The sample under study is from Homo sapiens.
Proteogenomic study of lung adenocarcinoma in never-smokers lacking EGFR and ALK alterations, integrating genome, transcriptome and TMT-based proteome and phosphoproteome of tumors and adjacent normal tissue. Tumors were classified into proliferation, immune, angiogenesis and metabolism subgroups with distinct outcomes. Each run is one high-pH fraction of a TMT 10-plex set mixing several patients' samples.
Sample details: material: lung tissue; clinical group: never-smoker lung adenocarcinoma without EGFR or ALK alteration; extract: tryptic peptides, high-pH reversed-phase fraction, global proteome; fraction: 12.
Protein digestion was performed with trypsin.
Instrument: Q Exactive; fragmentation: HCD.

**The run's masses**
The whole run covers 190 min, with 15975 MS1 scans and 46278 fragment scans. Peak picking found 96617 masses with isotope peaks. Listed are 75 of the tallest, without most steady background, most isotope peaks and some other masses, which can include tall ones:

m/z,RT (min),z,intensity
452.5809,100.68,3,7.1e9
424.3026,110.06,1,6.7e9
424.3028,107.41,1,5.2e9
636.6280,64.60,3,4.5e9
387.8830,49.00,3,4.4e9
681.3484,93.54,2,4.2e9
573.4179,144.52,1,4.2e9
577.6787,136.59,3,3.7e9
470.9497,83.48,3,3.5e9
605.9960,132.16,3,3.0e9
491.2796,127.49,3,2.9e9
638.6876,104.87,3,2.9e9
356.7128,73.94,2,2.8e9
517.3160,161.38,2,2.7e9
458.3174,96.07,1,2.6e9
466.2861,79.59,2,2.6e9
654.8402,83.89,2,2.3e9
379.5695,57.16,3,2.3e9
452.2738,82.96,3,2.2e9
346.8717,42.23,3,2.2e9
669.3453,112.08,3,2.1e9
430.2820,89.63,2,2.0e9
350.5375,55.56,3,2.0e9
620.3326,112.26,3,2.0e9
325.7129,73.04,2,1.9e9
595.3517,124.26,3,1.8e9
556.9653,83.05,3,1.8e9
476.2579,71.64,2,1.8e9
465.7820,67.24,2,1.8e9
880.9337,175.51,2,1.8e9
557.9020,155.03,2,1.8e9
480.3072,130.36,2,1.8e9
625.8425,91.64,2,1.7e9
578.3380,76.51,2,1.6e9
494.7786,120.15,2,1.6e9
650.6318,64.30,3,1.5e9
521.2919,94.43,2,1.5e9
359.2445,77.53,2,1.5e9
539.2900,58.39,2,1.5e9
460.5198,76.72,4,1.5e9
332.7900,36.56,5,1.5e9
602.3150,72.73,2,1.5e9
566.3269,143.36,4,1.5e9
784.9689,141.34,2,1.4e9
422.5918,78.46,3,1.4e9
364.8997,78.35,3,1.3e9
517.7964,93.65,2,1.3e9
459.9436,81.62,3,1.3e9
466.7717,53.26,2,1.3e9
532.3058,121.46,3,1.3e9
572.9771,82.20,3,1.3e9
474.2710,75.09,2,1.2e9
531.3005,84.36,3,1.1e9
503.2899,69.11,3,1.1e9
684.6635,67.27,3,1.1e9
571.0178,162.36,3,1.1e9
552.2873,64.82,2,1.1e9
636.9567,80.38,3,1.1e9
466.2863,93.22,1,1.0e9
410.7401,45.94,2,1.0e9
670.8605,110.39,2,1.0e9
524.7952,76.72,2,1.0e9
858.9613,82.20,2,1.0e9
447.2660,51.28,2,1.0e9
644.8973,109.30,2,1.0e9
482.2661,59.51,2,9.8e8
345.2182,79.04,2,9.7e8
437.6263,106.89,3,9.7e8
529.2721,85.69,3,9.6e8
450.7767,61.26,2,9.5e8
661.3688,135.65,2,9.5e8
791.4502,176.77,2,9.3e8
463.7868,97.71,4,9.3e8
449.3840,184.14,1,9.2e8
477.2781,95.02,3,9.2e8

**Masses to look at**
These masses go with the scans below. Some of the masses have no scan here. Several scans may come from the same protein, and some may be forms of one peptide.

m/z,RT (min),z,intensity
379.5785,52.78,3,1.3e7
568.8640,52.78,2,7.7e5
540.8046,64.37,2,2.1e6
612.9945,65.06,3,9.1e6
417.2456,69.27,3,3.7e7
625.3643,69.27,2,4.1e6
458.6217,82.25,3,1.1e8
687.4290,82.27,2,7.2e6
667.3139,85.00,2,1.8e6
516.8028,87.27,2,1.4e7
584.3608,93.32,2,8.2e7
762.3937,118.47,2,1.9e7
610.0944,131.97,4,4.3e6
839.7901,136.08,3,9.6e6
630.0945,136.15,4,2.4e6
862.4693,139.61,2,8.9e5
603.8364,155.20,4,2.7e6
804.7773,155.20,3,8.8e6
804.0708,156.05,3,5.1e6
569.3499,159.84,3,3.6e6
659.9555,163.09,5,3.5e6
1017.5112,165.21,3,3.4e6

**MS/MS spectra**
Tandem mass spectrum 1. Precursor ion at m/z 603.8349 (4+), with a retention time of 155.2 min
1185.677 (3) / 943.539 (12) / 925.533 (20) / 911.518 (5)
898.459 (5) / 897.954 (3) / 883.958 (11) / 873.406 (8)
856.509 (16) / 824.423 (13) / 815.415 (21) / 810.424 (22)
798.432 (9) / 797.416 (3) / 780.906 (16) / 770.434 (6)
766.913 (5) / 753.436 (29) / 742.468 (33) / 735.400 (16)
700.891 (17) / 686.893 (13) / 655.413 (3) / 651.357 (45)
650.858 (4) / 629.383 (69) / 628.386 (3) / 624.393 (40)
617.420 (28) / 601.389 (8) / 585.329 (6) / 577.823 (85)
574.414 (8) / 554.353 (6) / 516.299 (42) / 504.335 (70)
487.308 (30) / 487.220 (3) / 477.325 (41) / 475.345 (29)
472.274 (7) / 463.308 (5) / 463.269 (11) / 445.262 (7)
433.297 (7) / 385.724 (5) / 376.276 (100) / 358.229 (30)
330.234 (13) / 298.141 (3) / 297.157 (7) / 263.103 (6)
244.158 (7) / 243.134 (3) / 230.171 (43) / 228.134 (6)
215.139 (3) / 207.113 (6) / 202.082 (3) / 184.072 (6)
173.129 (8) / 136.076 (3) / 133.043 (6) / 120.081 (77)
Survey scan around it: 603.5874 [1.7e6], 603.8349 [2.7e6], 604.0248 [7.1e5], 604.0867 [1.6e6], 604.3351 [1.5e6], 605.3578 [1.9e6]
Peak labels:
  120.081 imm. F
  133.043 imm. C(cam)
  230.171 cleaved tag
  244.158 y2-17(2+)
  263.103 DF internal
  330.234 a1
  358.229 b1
  376.276 y1
  487.308 y2-17
  504.335 y2
  554.353 b3
  577.823 b8(2+)
  617.420 y3
  651.357 b9(2+)
  700.891 b10(2+)
  780.906 b11(2+)
  815.415 b12-18(2+)
  824.423 b12(2+)
  897.954 b13(2+)
  898.459 b13(2+) isotope
Plausible peptides: {"[TMT6plex]-QPVSERLDFVC[Carbamidomethyl]SFLQK[TMT6plex] at M+1": "very strong, 99%"}
From: Nuclear mitotic apparatus protein 1 (NUMA1, Q14980)

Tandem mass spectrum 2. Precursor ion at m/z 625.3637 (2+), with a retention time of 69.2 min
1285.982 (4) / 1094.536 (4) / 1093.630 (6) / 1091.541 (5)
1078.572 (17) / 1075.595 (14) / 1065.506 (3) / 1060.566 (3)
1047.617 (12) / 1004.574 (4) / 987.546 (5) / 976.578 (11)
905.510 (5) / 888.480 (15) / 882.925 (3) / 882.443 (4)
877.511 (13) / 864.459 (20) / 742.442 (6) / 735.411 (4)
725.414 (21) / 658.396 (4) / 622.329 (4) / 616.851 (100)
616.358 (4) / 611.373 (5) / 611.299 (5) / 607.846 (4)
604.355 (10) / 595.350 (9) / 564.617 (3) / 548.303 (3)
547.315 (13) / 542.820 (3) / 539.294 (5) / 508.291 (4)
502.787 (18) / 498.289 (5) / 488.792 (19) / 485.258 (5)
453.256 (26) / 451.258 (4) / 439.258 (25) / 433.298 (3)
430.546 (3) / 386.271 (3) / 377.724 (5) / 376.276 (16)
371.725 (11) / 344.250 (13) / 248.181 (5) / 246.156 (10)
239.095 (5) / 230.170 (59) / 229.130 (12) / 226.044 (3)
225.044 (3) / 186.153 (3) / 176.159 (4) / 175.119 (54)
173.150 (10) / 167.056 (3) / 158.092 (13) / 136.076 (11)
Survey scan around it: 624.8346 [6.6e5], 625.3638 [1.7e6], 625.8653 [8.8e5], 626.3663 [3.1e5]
Peak labels:
  136.076 imm. Y
  158.092 y1-17
  175.119 y1
  229.130 y2-17
  230.170 cleaved tag
  246.156 y2
  371.725 b4(2+)
  386.271 b1
  453.256 b5(2+)
  498.289 b2-17
  502.787 b6(2+)
  508.291 y4
  611.373 b3-17
  616.358 prec-18(2+)
  616.851 prec-17(2+)
  622.329 y5
  725.414 b4-17
  735.411 y6
  742.442 b4
  864.459 y7
  877.511 a5
  888.480 b5-17
  905.510 b5
  976.578 a6
  987.546 b6-17
  1004.574 b6
Plausible peptides: {"[TMT6plex]-RELNYVAR": "very strong, 99%"}
From: Bis(5'-nucleosyl)-tetraphosphatase [asymmetrical] (NUDT2, P50583)

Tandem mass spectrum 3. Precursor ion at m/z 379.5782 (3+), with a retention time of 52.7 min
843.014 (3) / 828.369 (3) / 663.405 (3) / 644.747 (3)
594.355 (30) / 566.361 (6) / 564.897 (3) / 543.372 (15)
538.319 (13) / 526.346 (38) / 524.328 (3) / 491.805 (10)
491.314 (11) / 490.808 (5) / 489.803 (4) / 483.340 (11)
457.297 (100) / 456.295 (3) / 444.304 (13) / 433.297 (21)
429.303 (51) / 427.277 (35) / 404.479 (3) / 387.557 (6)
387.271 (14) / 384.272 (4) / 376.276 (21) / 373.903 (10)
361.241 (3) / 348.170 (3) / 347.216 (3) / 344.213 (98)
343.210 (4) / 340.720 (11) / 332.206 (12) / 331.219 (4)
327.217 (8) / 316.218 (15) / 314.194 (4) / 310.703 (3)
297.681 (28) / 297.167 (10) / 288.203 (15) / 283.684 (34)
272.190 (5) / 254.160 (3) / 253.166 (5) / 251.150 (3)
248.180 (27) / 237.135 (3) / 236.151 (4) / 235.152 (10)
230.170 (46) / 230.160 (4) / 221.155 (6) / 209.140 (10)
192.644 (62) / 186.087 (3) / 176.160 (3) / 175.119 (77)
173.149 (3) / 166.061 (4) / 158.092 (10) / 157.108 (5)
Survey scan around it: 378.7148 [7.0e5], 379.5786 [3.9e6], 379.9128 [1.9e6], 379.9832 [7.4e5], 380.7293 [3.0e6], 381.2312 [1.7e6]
Peak labels:
  157.108 y1-18
  158.092 y1-17
  175.119 y1
  209.140 HV-28 internal
  230.170 cleaved tag
  237.135 HV internal
  251.150 IH internal
  272.190 y4(2+)
  297.681 b3(2+)
  314.194 y2-17
  316.218 a1
  331.219 y2
  332.206 y5-17(2+)
  340.720 y5(2+)
  344.213 b1
  347.216 b4(2+)
  373.903 prec-17(3+)
  427.277 y3-17
  429.303 a2
  444.304 y3
  457.297 b2
  526.346 y4-17
  543.372 y4
  566.361 a3
  594.355 b3
  663.405 y5-17
Plausible peptides: {"[TMT6plex]-NIHVIRR": "very strong, 99%"}
From: Glutathione synthetase (GSS, P48637)

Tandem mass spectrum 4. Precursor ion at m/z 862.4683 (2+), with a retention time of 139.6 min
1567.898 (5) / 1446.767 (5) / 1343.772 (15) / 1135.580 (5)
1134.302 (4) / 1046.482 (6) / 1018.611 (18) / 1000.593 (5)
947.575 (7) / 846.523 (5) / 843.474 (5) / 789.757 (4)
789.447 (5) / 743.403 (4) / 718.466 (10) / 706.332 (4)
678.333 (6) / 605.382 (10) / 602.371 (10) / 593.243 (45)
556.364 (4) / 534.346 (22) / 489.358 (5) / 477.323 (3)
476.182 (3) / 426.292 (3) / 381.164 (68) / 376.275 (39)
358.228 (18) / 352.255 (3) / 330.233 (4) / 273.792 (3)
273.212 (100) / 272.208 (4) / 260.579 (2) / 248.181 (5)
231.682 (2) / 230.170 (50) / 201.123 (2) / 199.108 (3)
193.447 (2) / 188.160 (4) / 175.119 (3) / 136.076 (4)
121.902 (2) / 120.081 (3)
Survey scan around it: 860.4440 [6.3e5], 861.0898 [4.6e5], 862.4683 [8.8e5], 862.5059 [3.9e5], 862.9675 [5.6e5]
Peak labels:
  230.170 cleaved tag
  376.275 y1
  381.164 b1
  477.323 y2
  534.346 y3
  593.243 b3
  605.382 y4
  678.333 a4
  706.332 b4
  718.466 y5
  846.523 y6
  947.575 y7
  1000.593 y8-18
  1018.611 y8
  1343.772 y11
Plausible peptides: {"[TMT6plex]-C[Trioxidation]PDIATQLAGTK[TMT6plex]": "strong, 90%"}
From: Glutathione synthetase (GSS, P48637)

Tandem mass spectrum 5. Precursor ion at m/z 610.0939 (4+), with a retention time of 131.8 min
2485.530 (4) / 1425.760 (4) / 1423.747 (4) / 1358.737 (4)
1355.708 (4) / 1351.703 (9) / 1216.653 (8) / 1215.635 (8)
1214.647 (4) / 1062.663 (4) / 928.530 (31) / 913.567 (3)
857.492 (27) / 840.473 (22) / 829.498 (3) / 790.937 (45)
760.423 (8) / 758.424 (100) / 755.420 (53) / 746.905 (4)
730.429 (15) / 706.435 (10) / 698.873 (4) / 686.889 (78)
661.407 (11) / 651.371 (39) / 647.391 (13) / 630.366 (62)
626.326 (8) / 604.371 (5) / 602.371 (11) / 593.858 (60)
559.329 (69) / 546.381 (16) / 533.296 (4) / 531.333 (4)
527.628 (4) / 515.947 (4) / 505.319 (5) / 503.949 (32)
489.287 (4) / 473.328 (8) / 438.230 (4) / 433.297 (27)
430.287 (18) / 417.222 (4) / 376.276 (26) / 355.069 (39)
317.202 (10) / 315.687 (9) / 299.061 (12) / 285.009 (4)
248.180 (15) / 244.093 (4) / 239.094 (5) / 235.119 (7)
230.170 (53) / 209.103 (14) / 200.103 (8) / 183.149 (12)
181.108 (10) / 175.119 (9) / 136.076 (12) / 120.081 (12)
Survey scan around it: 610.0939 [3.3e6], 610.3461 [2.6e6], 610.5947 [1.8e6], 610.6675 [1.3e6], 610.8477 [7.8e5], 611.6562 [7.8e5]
Peak labels:
  181.108 AH-28 internal
  200.103 AQ internal
  209.103 AH internal
  230.170 cleaved tag
  244.093 DQ internal
  317.202 b1
  376.276 y1
  430.287 b2
  433.297 y2
  503.949 y11(3+)
  527.628 y12(3+)
  531.333 a3
  533.296 b8(2+)
  546.381 y3
  559.329 b3
  593.858 y8(2+)
  602.371 a4
  626.326 b10(2+)
  630.366 b4
  651.371 y9(2+)
  661.407 y4
  686.889 y10(2+)
  730.429 a5
  746.905 y11-17(2+)
  755.420 y11(2+)
  758.424 b5
  790.937 y12(2+)
  829.498 a6
  840.473 y13(2+)
  857.492 b6
  913.567 y6-17
  928.530 b7
Plausible peptides: {"[TMT6plex]-SLEAQVAHADQQLRDLGK[TMT6plex]": "very strong, 99%"}
From: Nuclear mitotic apparatus protein 1 (NUMA1, Q14980)

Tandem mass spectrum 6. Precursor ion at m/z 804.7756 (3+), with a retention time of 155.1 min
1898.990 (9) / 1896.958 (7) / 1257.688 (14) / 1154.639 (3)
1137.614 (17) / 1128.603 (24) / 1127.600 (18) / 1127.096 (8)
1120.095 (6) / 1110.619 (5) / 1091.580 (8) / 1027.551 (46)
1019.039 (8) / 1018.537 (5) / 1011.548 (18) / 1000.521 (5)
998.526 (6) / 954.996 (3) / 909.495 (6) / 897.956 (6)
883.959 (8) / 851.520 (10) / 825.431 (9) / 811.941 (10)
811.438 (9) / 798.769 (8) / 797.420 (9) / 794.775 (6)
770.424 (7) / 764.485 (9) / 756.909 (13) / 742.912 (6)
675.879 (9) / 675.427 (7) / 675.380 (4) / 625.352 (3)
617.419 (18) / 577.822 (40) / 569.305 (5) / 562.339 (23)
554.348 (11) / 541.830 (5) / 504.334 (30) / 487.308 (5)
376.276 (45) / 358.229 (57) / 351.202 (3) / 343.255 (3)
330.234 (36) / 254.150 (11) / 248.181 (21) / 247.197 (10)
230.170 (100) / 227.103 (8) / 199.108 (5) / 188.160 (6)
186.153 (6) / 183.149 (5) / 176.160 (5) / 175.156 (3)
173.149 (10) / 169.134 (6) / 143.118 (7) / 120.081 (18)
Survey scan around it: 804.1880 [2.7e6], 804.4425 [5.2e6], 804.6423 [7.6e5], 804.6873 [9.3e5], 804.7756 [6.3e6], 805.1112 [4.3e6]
Peak labels:
  120.081 imm. F
  230.170 cleaved tag
  330.234 a1
  358.229 b1
  376.276 y1
  487.308 y2-17
  504.334 y2
  554.348 b3
  569.305 b8-17(2+)
  577.822 b8(2+)
  617.419 y3
  764.485 y4
  770.424 b5
  798.769 prec-17(3+)
  851.520 y5
  897.956 b13(2+)
  909.495 b6-17
  1011.548 y6
  1019.039 y15-17(2+)
  1027.551 y15(2+)
  1110.619 y7
  1137.614 b8-17
  1154.639 b8
  1257.688 y8
Plausible peptides: {"[TMT6plex]-QPVSERLDFVC[Carbamidomethyl]SFLQK[TMT6plex] at M+1": "very strong, 99%"}
From: Nuclear mitotic apparatus protein 1 (NUMA1, Q14980)

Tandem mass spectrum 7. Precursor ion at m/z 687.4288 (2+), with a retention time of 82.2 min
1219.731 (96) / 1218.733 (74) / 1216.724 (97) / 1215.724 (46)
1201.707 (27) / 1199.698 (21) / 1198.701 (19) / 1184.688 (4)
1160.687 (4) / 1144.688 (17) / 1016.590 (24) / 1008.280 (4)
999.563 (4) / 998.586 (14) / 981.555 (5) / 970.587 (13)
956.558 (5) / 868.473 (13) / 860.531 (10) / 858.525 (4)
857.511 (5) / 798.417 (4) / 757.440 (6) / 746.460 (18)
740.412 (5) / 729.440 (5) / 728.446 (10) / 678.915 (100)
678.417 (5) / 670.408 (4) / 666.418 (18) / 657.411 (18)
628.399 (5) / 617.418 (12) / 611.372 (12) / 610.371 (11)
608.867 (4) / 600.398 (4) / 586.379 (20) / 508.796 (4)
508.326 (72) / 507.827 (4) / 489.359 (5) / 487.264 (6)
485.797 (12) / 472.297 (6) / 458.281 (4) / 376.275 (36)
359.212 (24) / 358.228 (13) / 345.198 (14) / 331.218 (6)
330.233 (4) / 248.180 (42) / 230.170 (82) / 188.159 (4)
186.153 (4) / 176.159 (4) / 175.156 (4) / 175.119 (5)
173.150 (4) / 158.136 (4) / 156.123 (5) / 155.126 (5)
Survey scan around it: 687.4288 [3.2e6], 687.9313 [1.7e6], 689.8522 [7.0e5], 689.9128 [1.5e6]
Peak labels:
  230.170 cleaved tag
  331.218 a1
  359.212 b1
  376.275 y1
  472.297 b2
  489.359 y2
  508.326 y6(2+)
  600.398 a3
  611.372 b3-17
  617.418 y3
  628.399 b3
  678.417 prec-18(2+)
  678.915 prec-17(2+)
  728.446 y4-18
  729.440 y4-17
  740.412 b4-17
  746.460 y4
  757.440 b4
  868.473 b5-17
  970.587 a6
  981.555 b6-17
  998.586 b6
Plausible peptides: {"[TMT6plex]-ELREQLK[TMT6plex]": "strong, 85%"}
From: 26S proteasome regulatory subunit 10B (PSMC6, P62333) (or a close relative)

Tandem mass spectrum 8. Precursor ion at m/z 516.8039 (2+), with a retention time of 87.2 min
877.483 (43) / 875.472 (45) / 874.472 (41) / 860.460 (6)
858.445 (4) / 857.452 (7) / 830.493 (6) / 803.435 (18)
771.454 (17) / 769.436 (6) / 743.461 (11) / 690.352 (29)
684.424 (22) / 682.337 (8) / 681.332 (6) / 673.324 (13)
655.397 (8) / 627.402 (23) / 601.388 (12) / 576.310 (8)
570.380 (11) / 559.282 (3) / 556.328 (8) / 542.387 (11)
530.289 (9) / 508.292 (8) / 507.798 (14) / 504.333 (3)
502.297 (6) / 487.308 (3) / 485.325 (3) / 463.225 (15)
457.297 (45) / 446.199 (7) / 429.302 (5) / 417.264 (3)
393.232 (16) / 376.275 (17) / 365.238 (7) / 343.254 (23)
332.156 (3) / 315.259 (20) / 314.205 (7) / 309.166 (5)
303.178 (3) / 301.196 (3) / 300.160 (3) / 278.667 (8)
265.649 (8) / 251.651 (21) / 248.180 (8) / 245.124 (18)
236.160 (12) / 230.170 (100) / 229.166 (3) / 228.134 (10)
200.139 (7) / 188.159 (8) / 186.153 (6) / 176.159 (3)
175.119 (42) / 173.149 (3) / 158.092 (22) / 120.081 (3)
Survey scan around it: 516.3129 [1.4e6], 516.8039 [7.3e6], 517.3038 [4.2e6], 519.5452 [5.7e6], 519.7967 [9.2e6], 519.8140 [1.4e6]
Peak labels:
  158.092 y1-17
  175.119 y1
  200.139 NL-28 internal
  228.134 NL internal
  230.170 cleaved tag
  245.124 y2-17
  315.259 a1
  332.156 y3-17
  343.254 b1
  429.302 a2
  446.199 y5-17
  457.297 b2
  463.225 y5
  507.798 prec-18(2+)
  508.292 prec-17(2+)
  542.387 a3
  559.282 y6-17
  570.380 b3
  576.310 y6
  627.402 b4
  673.324 y7-17
  684.424 b5
  690.352 y7
  743.461 a6
  771.454 b6
Plausible peptides: {"[TMT6plex]-LNLGGSSR": "very strong, 99%"}
From: Gasdermin-E (GSDME, O60443)

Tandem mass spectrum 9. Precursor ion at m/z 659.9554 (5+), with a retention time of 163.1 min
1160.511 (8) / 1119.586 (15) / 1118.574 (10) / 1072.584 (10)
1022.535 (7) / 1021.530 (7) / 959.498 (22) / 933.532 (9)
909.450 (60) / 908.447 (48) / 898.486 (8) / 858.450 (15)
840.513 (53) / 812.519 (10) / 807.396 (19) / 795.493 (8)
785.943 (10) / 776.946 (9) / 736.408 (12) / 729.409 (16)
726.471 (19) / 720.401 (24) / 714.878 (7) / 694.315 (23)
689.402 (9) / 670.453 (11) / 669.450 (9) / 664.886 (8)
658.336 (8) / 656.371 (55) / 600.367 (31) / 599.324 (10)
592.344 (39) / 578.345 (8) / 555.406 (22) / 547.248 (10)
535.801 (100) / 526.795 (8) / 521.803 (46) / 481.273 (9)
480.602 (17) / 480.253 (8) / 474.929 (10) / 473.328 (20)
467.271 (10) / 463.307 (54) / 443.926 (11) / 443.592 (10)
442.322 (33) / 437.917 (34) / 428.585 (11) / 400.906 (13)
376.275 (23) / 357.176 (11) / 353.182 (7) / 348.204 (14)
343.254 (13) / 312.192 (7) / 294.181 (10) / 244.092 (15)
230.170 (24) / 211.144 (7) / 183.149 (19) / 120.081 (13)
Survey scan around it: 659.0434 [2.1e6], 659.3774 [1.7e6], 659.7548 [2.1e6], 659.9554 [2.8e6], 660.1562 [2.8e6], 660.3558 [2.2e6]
Peak labels:
  120.081 imm. F
  230.170 cleaved tag
  244.092 QD internal
  343.254 b1
  357.176 LQD internal
  376.275 y1
  437.917 b9(3+)
  463.307 y2
  467.271 b6(2+)
  480.253 y6(2+)
  480.602 b10(3+)
  526.795 b7-18(2+)
  535.801 b7(2+)
  592.344 b8(2+)
  599.324 b13(3+)
  600.367 y3
  656.371 b9(2+)
  658.336 y9(2+)
  714.878 y10(2+)
  720.401 b10(2+)
  729.409 y4
  776.946 b11(2+)
  858.450 y5
  898.486 b13(2+)
  933.532 b6
  959.498 y6
  1072.584 y7
Plausible peptides: {"[TMT6plex]-LREFASHLQQLQDALNELTEEHSK[TMT6plex] at M+1": "very strong, 99%"}
From: Nuclear mitotic apparatus protein 1 (NUMA1, Q14980)

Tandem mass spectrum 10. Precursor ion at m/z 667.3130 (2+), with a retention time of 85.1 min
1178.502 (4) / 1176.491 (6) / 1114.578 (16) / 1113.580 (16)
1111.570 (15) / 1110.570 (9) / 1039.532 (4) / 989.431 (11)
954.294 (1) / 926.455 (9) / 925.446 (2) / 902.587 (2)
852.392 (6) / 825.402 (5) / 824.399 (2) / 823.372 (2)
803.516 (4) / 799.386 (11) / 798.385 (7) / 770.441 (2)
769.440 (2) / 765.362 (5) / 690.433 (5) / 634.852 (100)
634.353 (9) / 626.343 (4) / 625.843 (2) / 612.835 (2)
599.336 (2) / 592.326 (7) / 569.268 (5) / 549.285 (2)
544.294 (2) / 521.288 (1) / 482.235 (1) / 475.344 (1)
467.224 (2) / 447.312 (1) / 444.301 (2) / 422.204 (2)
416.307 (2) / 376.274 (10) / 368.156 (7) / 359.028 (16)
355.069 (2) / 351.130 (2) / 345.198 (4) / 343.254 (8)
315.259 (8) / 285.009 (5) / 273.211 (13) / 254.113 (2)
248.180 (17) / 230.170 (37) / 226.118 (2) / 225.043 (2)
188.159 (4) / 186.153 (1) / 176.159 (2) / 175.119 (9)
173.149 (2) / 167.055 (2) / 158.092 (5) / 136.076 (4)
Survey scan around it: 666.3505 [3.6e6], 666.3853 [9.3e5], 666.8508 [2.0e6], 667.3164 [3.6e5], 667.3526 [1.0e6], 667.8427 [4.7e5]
Peak labels:
  136.076 imm. Y
  158.092 y1-17
  175.119 y1
  230.170 cleaved tag
  345.198 b1
  482.235 y4
  521.288 a3
  549.285 b3
  569.268 y5
  765.362 b5
  824.399 a6
  852.392 b6
  989.431 y9
Plausible peptides: {"[TMT6plex]-DGFSESYGSR": "strong, 90%"}
From: Collagen alpha-5(VI) chain (COL6A5, A8TX70)

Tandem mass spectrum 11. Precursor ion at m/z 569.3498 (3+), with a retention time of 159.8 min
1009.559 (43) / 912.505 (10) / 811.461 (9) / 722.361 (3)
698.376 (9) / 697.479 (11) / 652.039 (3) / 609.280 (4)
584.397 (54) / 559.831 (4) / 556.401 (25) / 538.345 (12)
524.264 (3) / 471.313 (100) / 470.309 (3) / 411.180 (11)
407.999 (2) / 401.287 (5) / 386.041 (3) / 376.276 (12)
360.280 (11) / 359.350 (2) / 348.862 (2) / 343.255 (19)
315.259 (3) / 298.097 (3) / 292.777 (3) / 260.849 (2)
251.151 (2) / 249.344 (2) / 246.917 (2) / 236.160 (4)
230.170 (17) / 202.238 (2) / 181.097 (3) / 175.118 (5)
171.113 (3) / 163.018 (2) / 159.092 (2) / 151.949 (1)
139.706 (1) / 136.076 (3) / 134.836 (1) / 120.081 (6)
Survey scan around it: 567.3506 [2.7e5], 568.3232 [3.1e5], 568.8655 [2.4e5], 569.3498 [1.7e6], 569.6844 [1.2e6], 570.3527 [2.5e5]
Peak labels:
  175.118 y1
  230.170 cleaved tag
  251.151 HL internal
  298.097 C[Carbamidomethyl]H internal
  315.259 a1
  343.255 b1
  401.287 y3
  411.180 LC[Carbamidomethyl]H internal
  471.313 b2
  524.264 LC[Carbamidomethyl]HL internal
  538.345 y4
  556.401 a3
  584.397 b3
  609.280 PTLC[Carbamidomethyl]H internal
  697.479 b4
  698.376 y5
  722.361 PTLC[Carbamidomethyl]HL internal
  811.461 y6
  912.505 y7
  1009.559 y8
Plausible peptides: {"[TMT6plex]-LQIIPTLC[Carbamidomethyl]HLLR": "very strong, 99%"}
From: Gasdermin-E (GSDME, O60443)

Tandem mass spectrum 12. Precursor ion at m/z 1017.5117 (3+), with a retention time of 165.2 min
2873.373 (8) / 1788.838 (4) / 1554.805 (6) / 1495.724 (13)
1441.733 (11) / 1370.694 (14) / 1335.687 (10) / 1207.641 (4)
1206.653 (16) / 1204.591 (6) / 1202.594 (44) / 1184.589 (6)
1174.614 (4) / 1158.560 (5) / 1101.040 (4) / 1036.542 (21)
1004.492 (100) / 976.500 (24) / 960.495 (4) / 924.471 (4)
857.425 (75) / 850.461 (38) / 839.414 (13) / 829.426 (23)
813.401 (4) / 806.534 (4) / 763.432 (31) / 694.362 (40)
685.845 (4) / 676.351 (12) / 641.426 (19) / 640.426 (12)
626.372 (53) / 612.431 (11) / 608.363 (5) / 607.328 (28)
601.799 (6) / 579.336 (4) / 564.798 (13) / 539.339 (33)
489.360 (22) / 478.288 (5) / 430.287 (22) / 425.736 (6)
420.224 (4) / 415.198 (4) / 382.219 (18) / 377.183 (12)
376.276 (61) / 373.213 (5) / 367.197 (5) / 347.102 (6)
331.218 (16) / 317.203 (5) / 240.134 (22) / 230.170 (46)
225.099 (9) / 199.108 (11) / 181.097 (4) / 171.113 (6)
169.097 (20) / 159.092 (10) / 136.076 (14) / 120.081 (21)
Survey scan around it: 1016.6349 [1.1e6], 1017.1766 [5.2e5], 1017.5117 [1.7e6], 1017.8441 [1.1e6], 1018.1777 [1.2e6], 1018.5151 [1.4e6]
Peak labels:
  120.081 imm. F
  136.076 imm. Y
  159.092 imm. W
  169.097 PA internal
  171.113 GL internal
  181.097 PT-18 internal
  199.108 PT internal
  225.099 SH internal
  230.170 cleaved tag
  240.134 PAA internal
  331.218 b1
  347.102 C[Carbamidomethyl]EG internal
  367.197 PTPA internal
  373.213 y4-18(2+)
  376.276 y1
  382.219 y4(2+)
  425.736 y5(2+)
  478.288 b2
  539.339 y2
  579.336 a3
  607.328 b3
  608.363 y3-18
  626.372 y3
  676.351 b4-18
  694.362 b4
  763.432 y4
  829.426 a5
  839.414 b5-18
  850.461 y5
  857.425 b5
  924.471 y14(2+)
  976.500 a6
  1004.492 b6
  1036.542 y6
  1184.589 b8-18
  1202.594 b8
  1206.653 y8
  1335.687 y9
  1370.694 b10
  1441.733 b11
  1495.724 y10
  1554.805 b12
Plausible peptides: {"[TMT6plex]-TFESYFPTPAALC[Carbamidomethyl]EGLWSHSYK[TMT6plex] at M+1": "very strong, 99%"}
From: Folate receptor beta (FOLR2, P14207)

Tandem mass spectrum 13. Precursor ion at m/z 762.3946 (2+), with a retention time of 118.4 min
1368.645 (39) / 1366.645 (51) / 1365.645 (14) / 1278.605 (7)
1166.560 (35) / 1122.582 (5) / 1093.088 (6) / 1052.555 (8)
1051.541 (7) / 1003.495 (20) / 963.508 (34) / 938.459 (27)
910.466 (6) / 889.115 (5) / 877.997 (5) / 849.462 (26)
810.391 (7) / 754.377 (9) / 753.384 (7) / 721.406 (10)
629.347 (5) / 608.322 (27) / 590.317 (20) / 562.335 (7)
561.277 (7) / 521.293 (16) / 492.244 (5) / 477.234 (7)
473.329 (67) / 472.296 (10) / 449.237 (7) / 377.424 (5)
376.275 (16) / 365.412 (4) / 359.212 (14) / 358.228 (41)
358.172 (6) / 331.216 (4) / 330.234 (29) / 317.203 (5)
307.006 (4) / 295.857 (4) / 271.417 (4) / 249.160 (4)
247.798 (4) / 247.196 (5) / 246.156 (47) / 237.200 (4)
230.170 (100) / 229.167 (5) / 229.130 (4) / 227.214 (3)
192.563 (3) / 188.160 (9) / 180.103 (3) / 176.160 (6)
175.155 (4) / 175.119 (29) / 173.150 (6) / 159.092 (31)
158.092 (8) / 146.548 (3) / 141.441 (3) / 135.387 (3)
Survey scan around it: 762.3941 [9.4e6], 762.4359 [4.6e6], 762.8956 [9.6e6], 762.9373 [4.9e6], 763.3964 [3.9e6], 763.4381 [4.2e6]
Peak labels:
  158.092 y1-17
  159.092 imm. W
  175.119 y1
  229.130 y2-17
  230.170 cleaved tag
  246.156 y2
  330.234 a1
  358.172 y3-17
  358.228 b1
  492.244 YSLQ internal
  521.293 b2
  561.277 y4
  590.317 b3-18
  608.322 b3
  721.406 b4
  753.384 prec-18(2+)
  849.462 b5
  963.508 b6
  1003.495 y8
  1166.560 y9
Plausible peptides: {"[TMT6plex]-QYSLQNWEAR": "very strong, 99%"}
From: Glutathione synthetase (GSS, P48637)

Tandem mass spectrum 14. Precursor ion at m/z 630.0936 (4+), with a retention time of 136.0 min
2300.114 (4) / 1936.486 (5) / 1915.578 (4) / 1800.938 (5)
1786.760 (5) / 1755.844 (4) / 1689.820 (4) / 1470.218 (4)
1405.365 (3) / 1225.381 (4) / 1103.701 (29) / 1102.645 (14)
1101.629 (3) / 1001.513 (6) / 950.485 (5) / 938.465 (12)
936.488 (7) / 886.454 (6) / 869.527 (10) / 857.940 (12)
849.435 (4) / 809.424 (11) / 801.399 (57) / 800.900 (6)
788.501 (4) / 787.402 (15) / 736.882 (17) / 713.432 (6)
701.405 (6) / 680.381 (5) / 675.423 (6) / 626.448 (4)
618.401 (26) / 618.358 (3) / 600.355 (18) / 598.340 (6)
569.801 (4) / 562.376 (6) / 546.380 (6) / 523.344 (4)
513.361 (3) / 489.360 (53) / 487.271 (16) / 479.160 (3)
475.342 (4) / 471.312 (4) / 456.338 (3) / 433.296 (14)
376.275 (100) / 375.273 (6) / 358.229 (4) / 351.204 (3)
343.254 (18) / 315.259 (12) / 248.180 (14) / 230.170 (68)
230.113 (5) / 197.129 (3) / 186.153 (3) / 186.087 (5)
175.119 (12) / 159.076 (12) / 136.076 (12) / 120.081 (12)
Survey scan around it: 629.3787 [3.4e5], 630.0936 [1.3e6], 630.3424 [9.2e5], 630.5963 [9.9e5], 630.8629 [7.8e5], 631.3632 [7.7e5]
Peak labels:
  186.087 GQ internal
  230.170 cleaved tag
  358.229 b1
  376.275 y1
  487.271 b2
  489.360 y2
  600.355 b3
  618.401 y3
  701.405 b4
  736.882 b11(2+)
  801.399 b12(2+)
  849.435 b13-17(2+)
  857.940 b13(2+)
  886.454 b14(2+)
  950.485 b15(2+)
Plausible peptides: {"[TMT6plex]-QELTSQAERAEELGQELK[TMT6plex]": "very strong, 99%"}
From: Nuclear mitotic apparatus protein 1 (NUMA1, Q14980)

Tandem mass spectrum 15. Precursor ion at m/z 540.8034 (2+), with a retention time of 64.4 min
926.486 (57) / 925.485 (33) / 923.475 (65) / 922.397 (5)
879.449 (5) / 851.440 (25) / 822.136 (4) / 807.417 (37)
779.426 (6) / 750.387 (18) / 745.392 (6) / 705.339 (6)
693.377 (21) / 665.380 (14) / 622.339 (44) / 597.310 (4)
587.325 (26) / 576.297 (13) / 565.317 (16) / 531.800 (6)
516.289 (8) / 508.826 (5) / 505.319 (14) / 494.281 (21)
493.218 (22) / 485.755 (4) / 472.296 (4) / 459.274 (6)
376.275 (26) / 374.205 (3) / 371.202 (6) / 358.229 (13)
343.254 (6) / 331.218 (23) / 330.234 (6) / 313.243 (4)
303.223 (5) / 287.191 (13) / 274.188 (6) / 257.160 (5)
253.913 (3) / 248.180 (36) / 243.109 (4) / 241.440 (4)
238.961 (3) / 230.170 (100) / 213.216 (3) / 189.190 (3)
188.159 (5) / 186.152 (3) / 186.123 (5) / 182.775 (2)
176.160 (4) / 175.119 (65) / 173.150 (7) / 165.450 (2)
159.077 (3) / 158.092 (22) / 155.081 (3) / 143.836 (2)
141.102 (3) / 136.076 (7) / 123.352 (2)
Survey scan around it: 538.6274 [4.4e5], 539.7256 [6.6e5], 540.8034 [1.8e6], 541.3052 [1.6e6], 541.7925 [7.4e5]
Peak labels:
  136.076 imm. Y
  158.092 y1-17
  175.119 y1
  230.170 cleaved tag
  243.109 GAN internal
  257.160 y2-17
  274.188 y2
  303.223 a1
  331.218 b1
  371.202 y3-17
  494.281 b2
  516.289 y5
  531.800 prec-18(2+)
  565.317 b3
  587.325 y6
  622.339 b4
  665.380 a5
  693.377 b5
  750.387 y7
  779.426 a6
  807.417 b6
Plausible peptides: {"[TMT6plex]-TYAGANVR": "very strong, 99%"}
From: Collagen alpha-5(VI) chain (COL6A5, A8TX70)

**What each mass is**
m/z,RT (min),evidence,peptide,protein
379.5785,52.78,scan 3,[TMT6plex]-NIHVIRR,GSS
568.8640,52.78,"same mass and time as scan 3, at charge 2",[TMT6plex]-NIHVIRR,GSS
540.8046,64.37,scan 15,[TMT6plex]-TYAGANVR,COL6A5
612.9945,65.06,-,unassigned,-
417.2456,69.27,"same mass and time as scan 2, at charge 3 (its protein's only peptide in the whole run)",[TMT6plex]-RELNYVAR,NUDT2 (rests on one peptide)
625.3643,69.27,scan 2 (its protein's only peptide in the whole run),[TMT6plex]-RELNYVAR,NUDT2 (rests on one peptide)
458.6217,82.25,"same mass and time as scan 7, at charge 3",[TMT6plex]-ELREQLK[TMT6plex],PSMC6 (or a close relative)
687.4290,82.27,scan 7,[TMT6plex]-ELREQLK[TMT6plex],PSMC6 (or a close relative)
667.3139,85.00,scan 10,[TMT6plex]-DGFSESYGSR,COL6A5
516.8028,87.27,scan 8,[TMT6plex]-LNLGGSSR,GSDME
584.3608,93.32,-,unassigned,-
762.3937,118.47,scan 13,[TMT6plex]-QYSLQNWEAR,GSS
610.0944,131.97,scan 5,[TMT6plex]-SLEAQVAHADQQLRDLGK[TMT6plex],NUMA1
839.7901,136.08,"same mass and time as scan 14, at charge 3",[TMT6plex]-QELTSQAERAEELGQELK[TMT6plex],NUMA1
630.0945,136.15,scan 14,[TMT6plex]-QELTSQAERAEELGQELK[TMT6plex],NUMA1
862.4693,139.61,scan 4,[TMT6plex]-C[Trioxidation]PDIATQLAGTK[TMT6plex],GSS
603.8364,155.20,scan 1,[TMT6plex]-QPVSERLDFVC[Carbamidomethyl]SFLQK[TMT6plex] at M+1,NUMA1
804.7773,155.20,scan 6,[TMT6plex]-QPVSERLDFVC[Carbamidomethyl]SFLQK[TMT6plex] at M+1,NUMA1
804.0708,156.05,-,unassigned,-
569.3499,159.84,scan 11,[TMT6plex]-LQIIPTLC[Carbamidomethyl]HLLR,GSDME
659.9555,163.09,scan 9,[TMT6plex]-LREFASHLQQLQDALNELTEEHSK[TMT6plex] at M+1,NUMA1
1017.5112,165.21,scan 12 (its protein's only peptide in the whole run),[TMT6plex]-TFESYFPTPAALC[Carbamidomethyl]EGLWSHSYK[TMT6plex] at M+1,FOLR2 (rests on one peptide)

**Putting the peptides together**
- Scans 1, 5, 6, 9 and 14: 4 peptides of Nuclear mitotic apparatus protein 1 (NUMA1, Q14980). These scans cover residues 55-70, 327-350, 1313-1330 and 1682-1699 of its 2115 residues.
- Scans 3, 4 and 13: 3 peptides of Glutathione synthetase (GSS, P48637). These scans cover residues 231-237, 274-283 and 294-305 of its 474 residues.
- Scans 8 and 11: 2 peptides of Gasdermin-E (GSDME, O60443). These scans cover residues 101-108 and 410-421 of its 496 residues.
- Scans 10 and 15: 2 peptides of Collagen alpha-5(VI) chain (COL6A5, A8TX70). These scans cover residues 324-333 and 1858-1865 of its 2615 residues.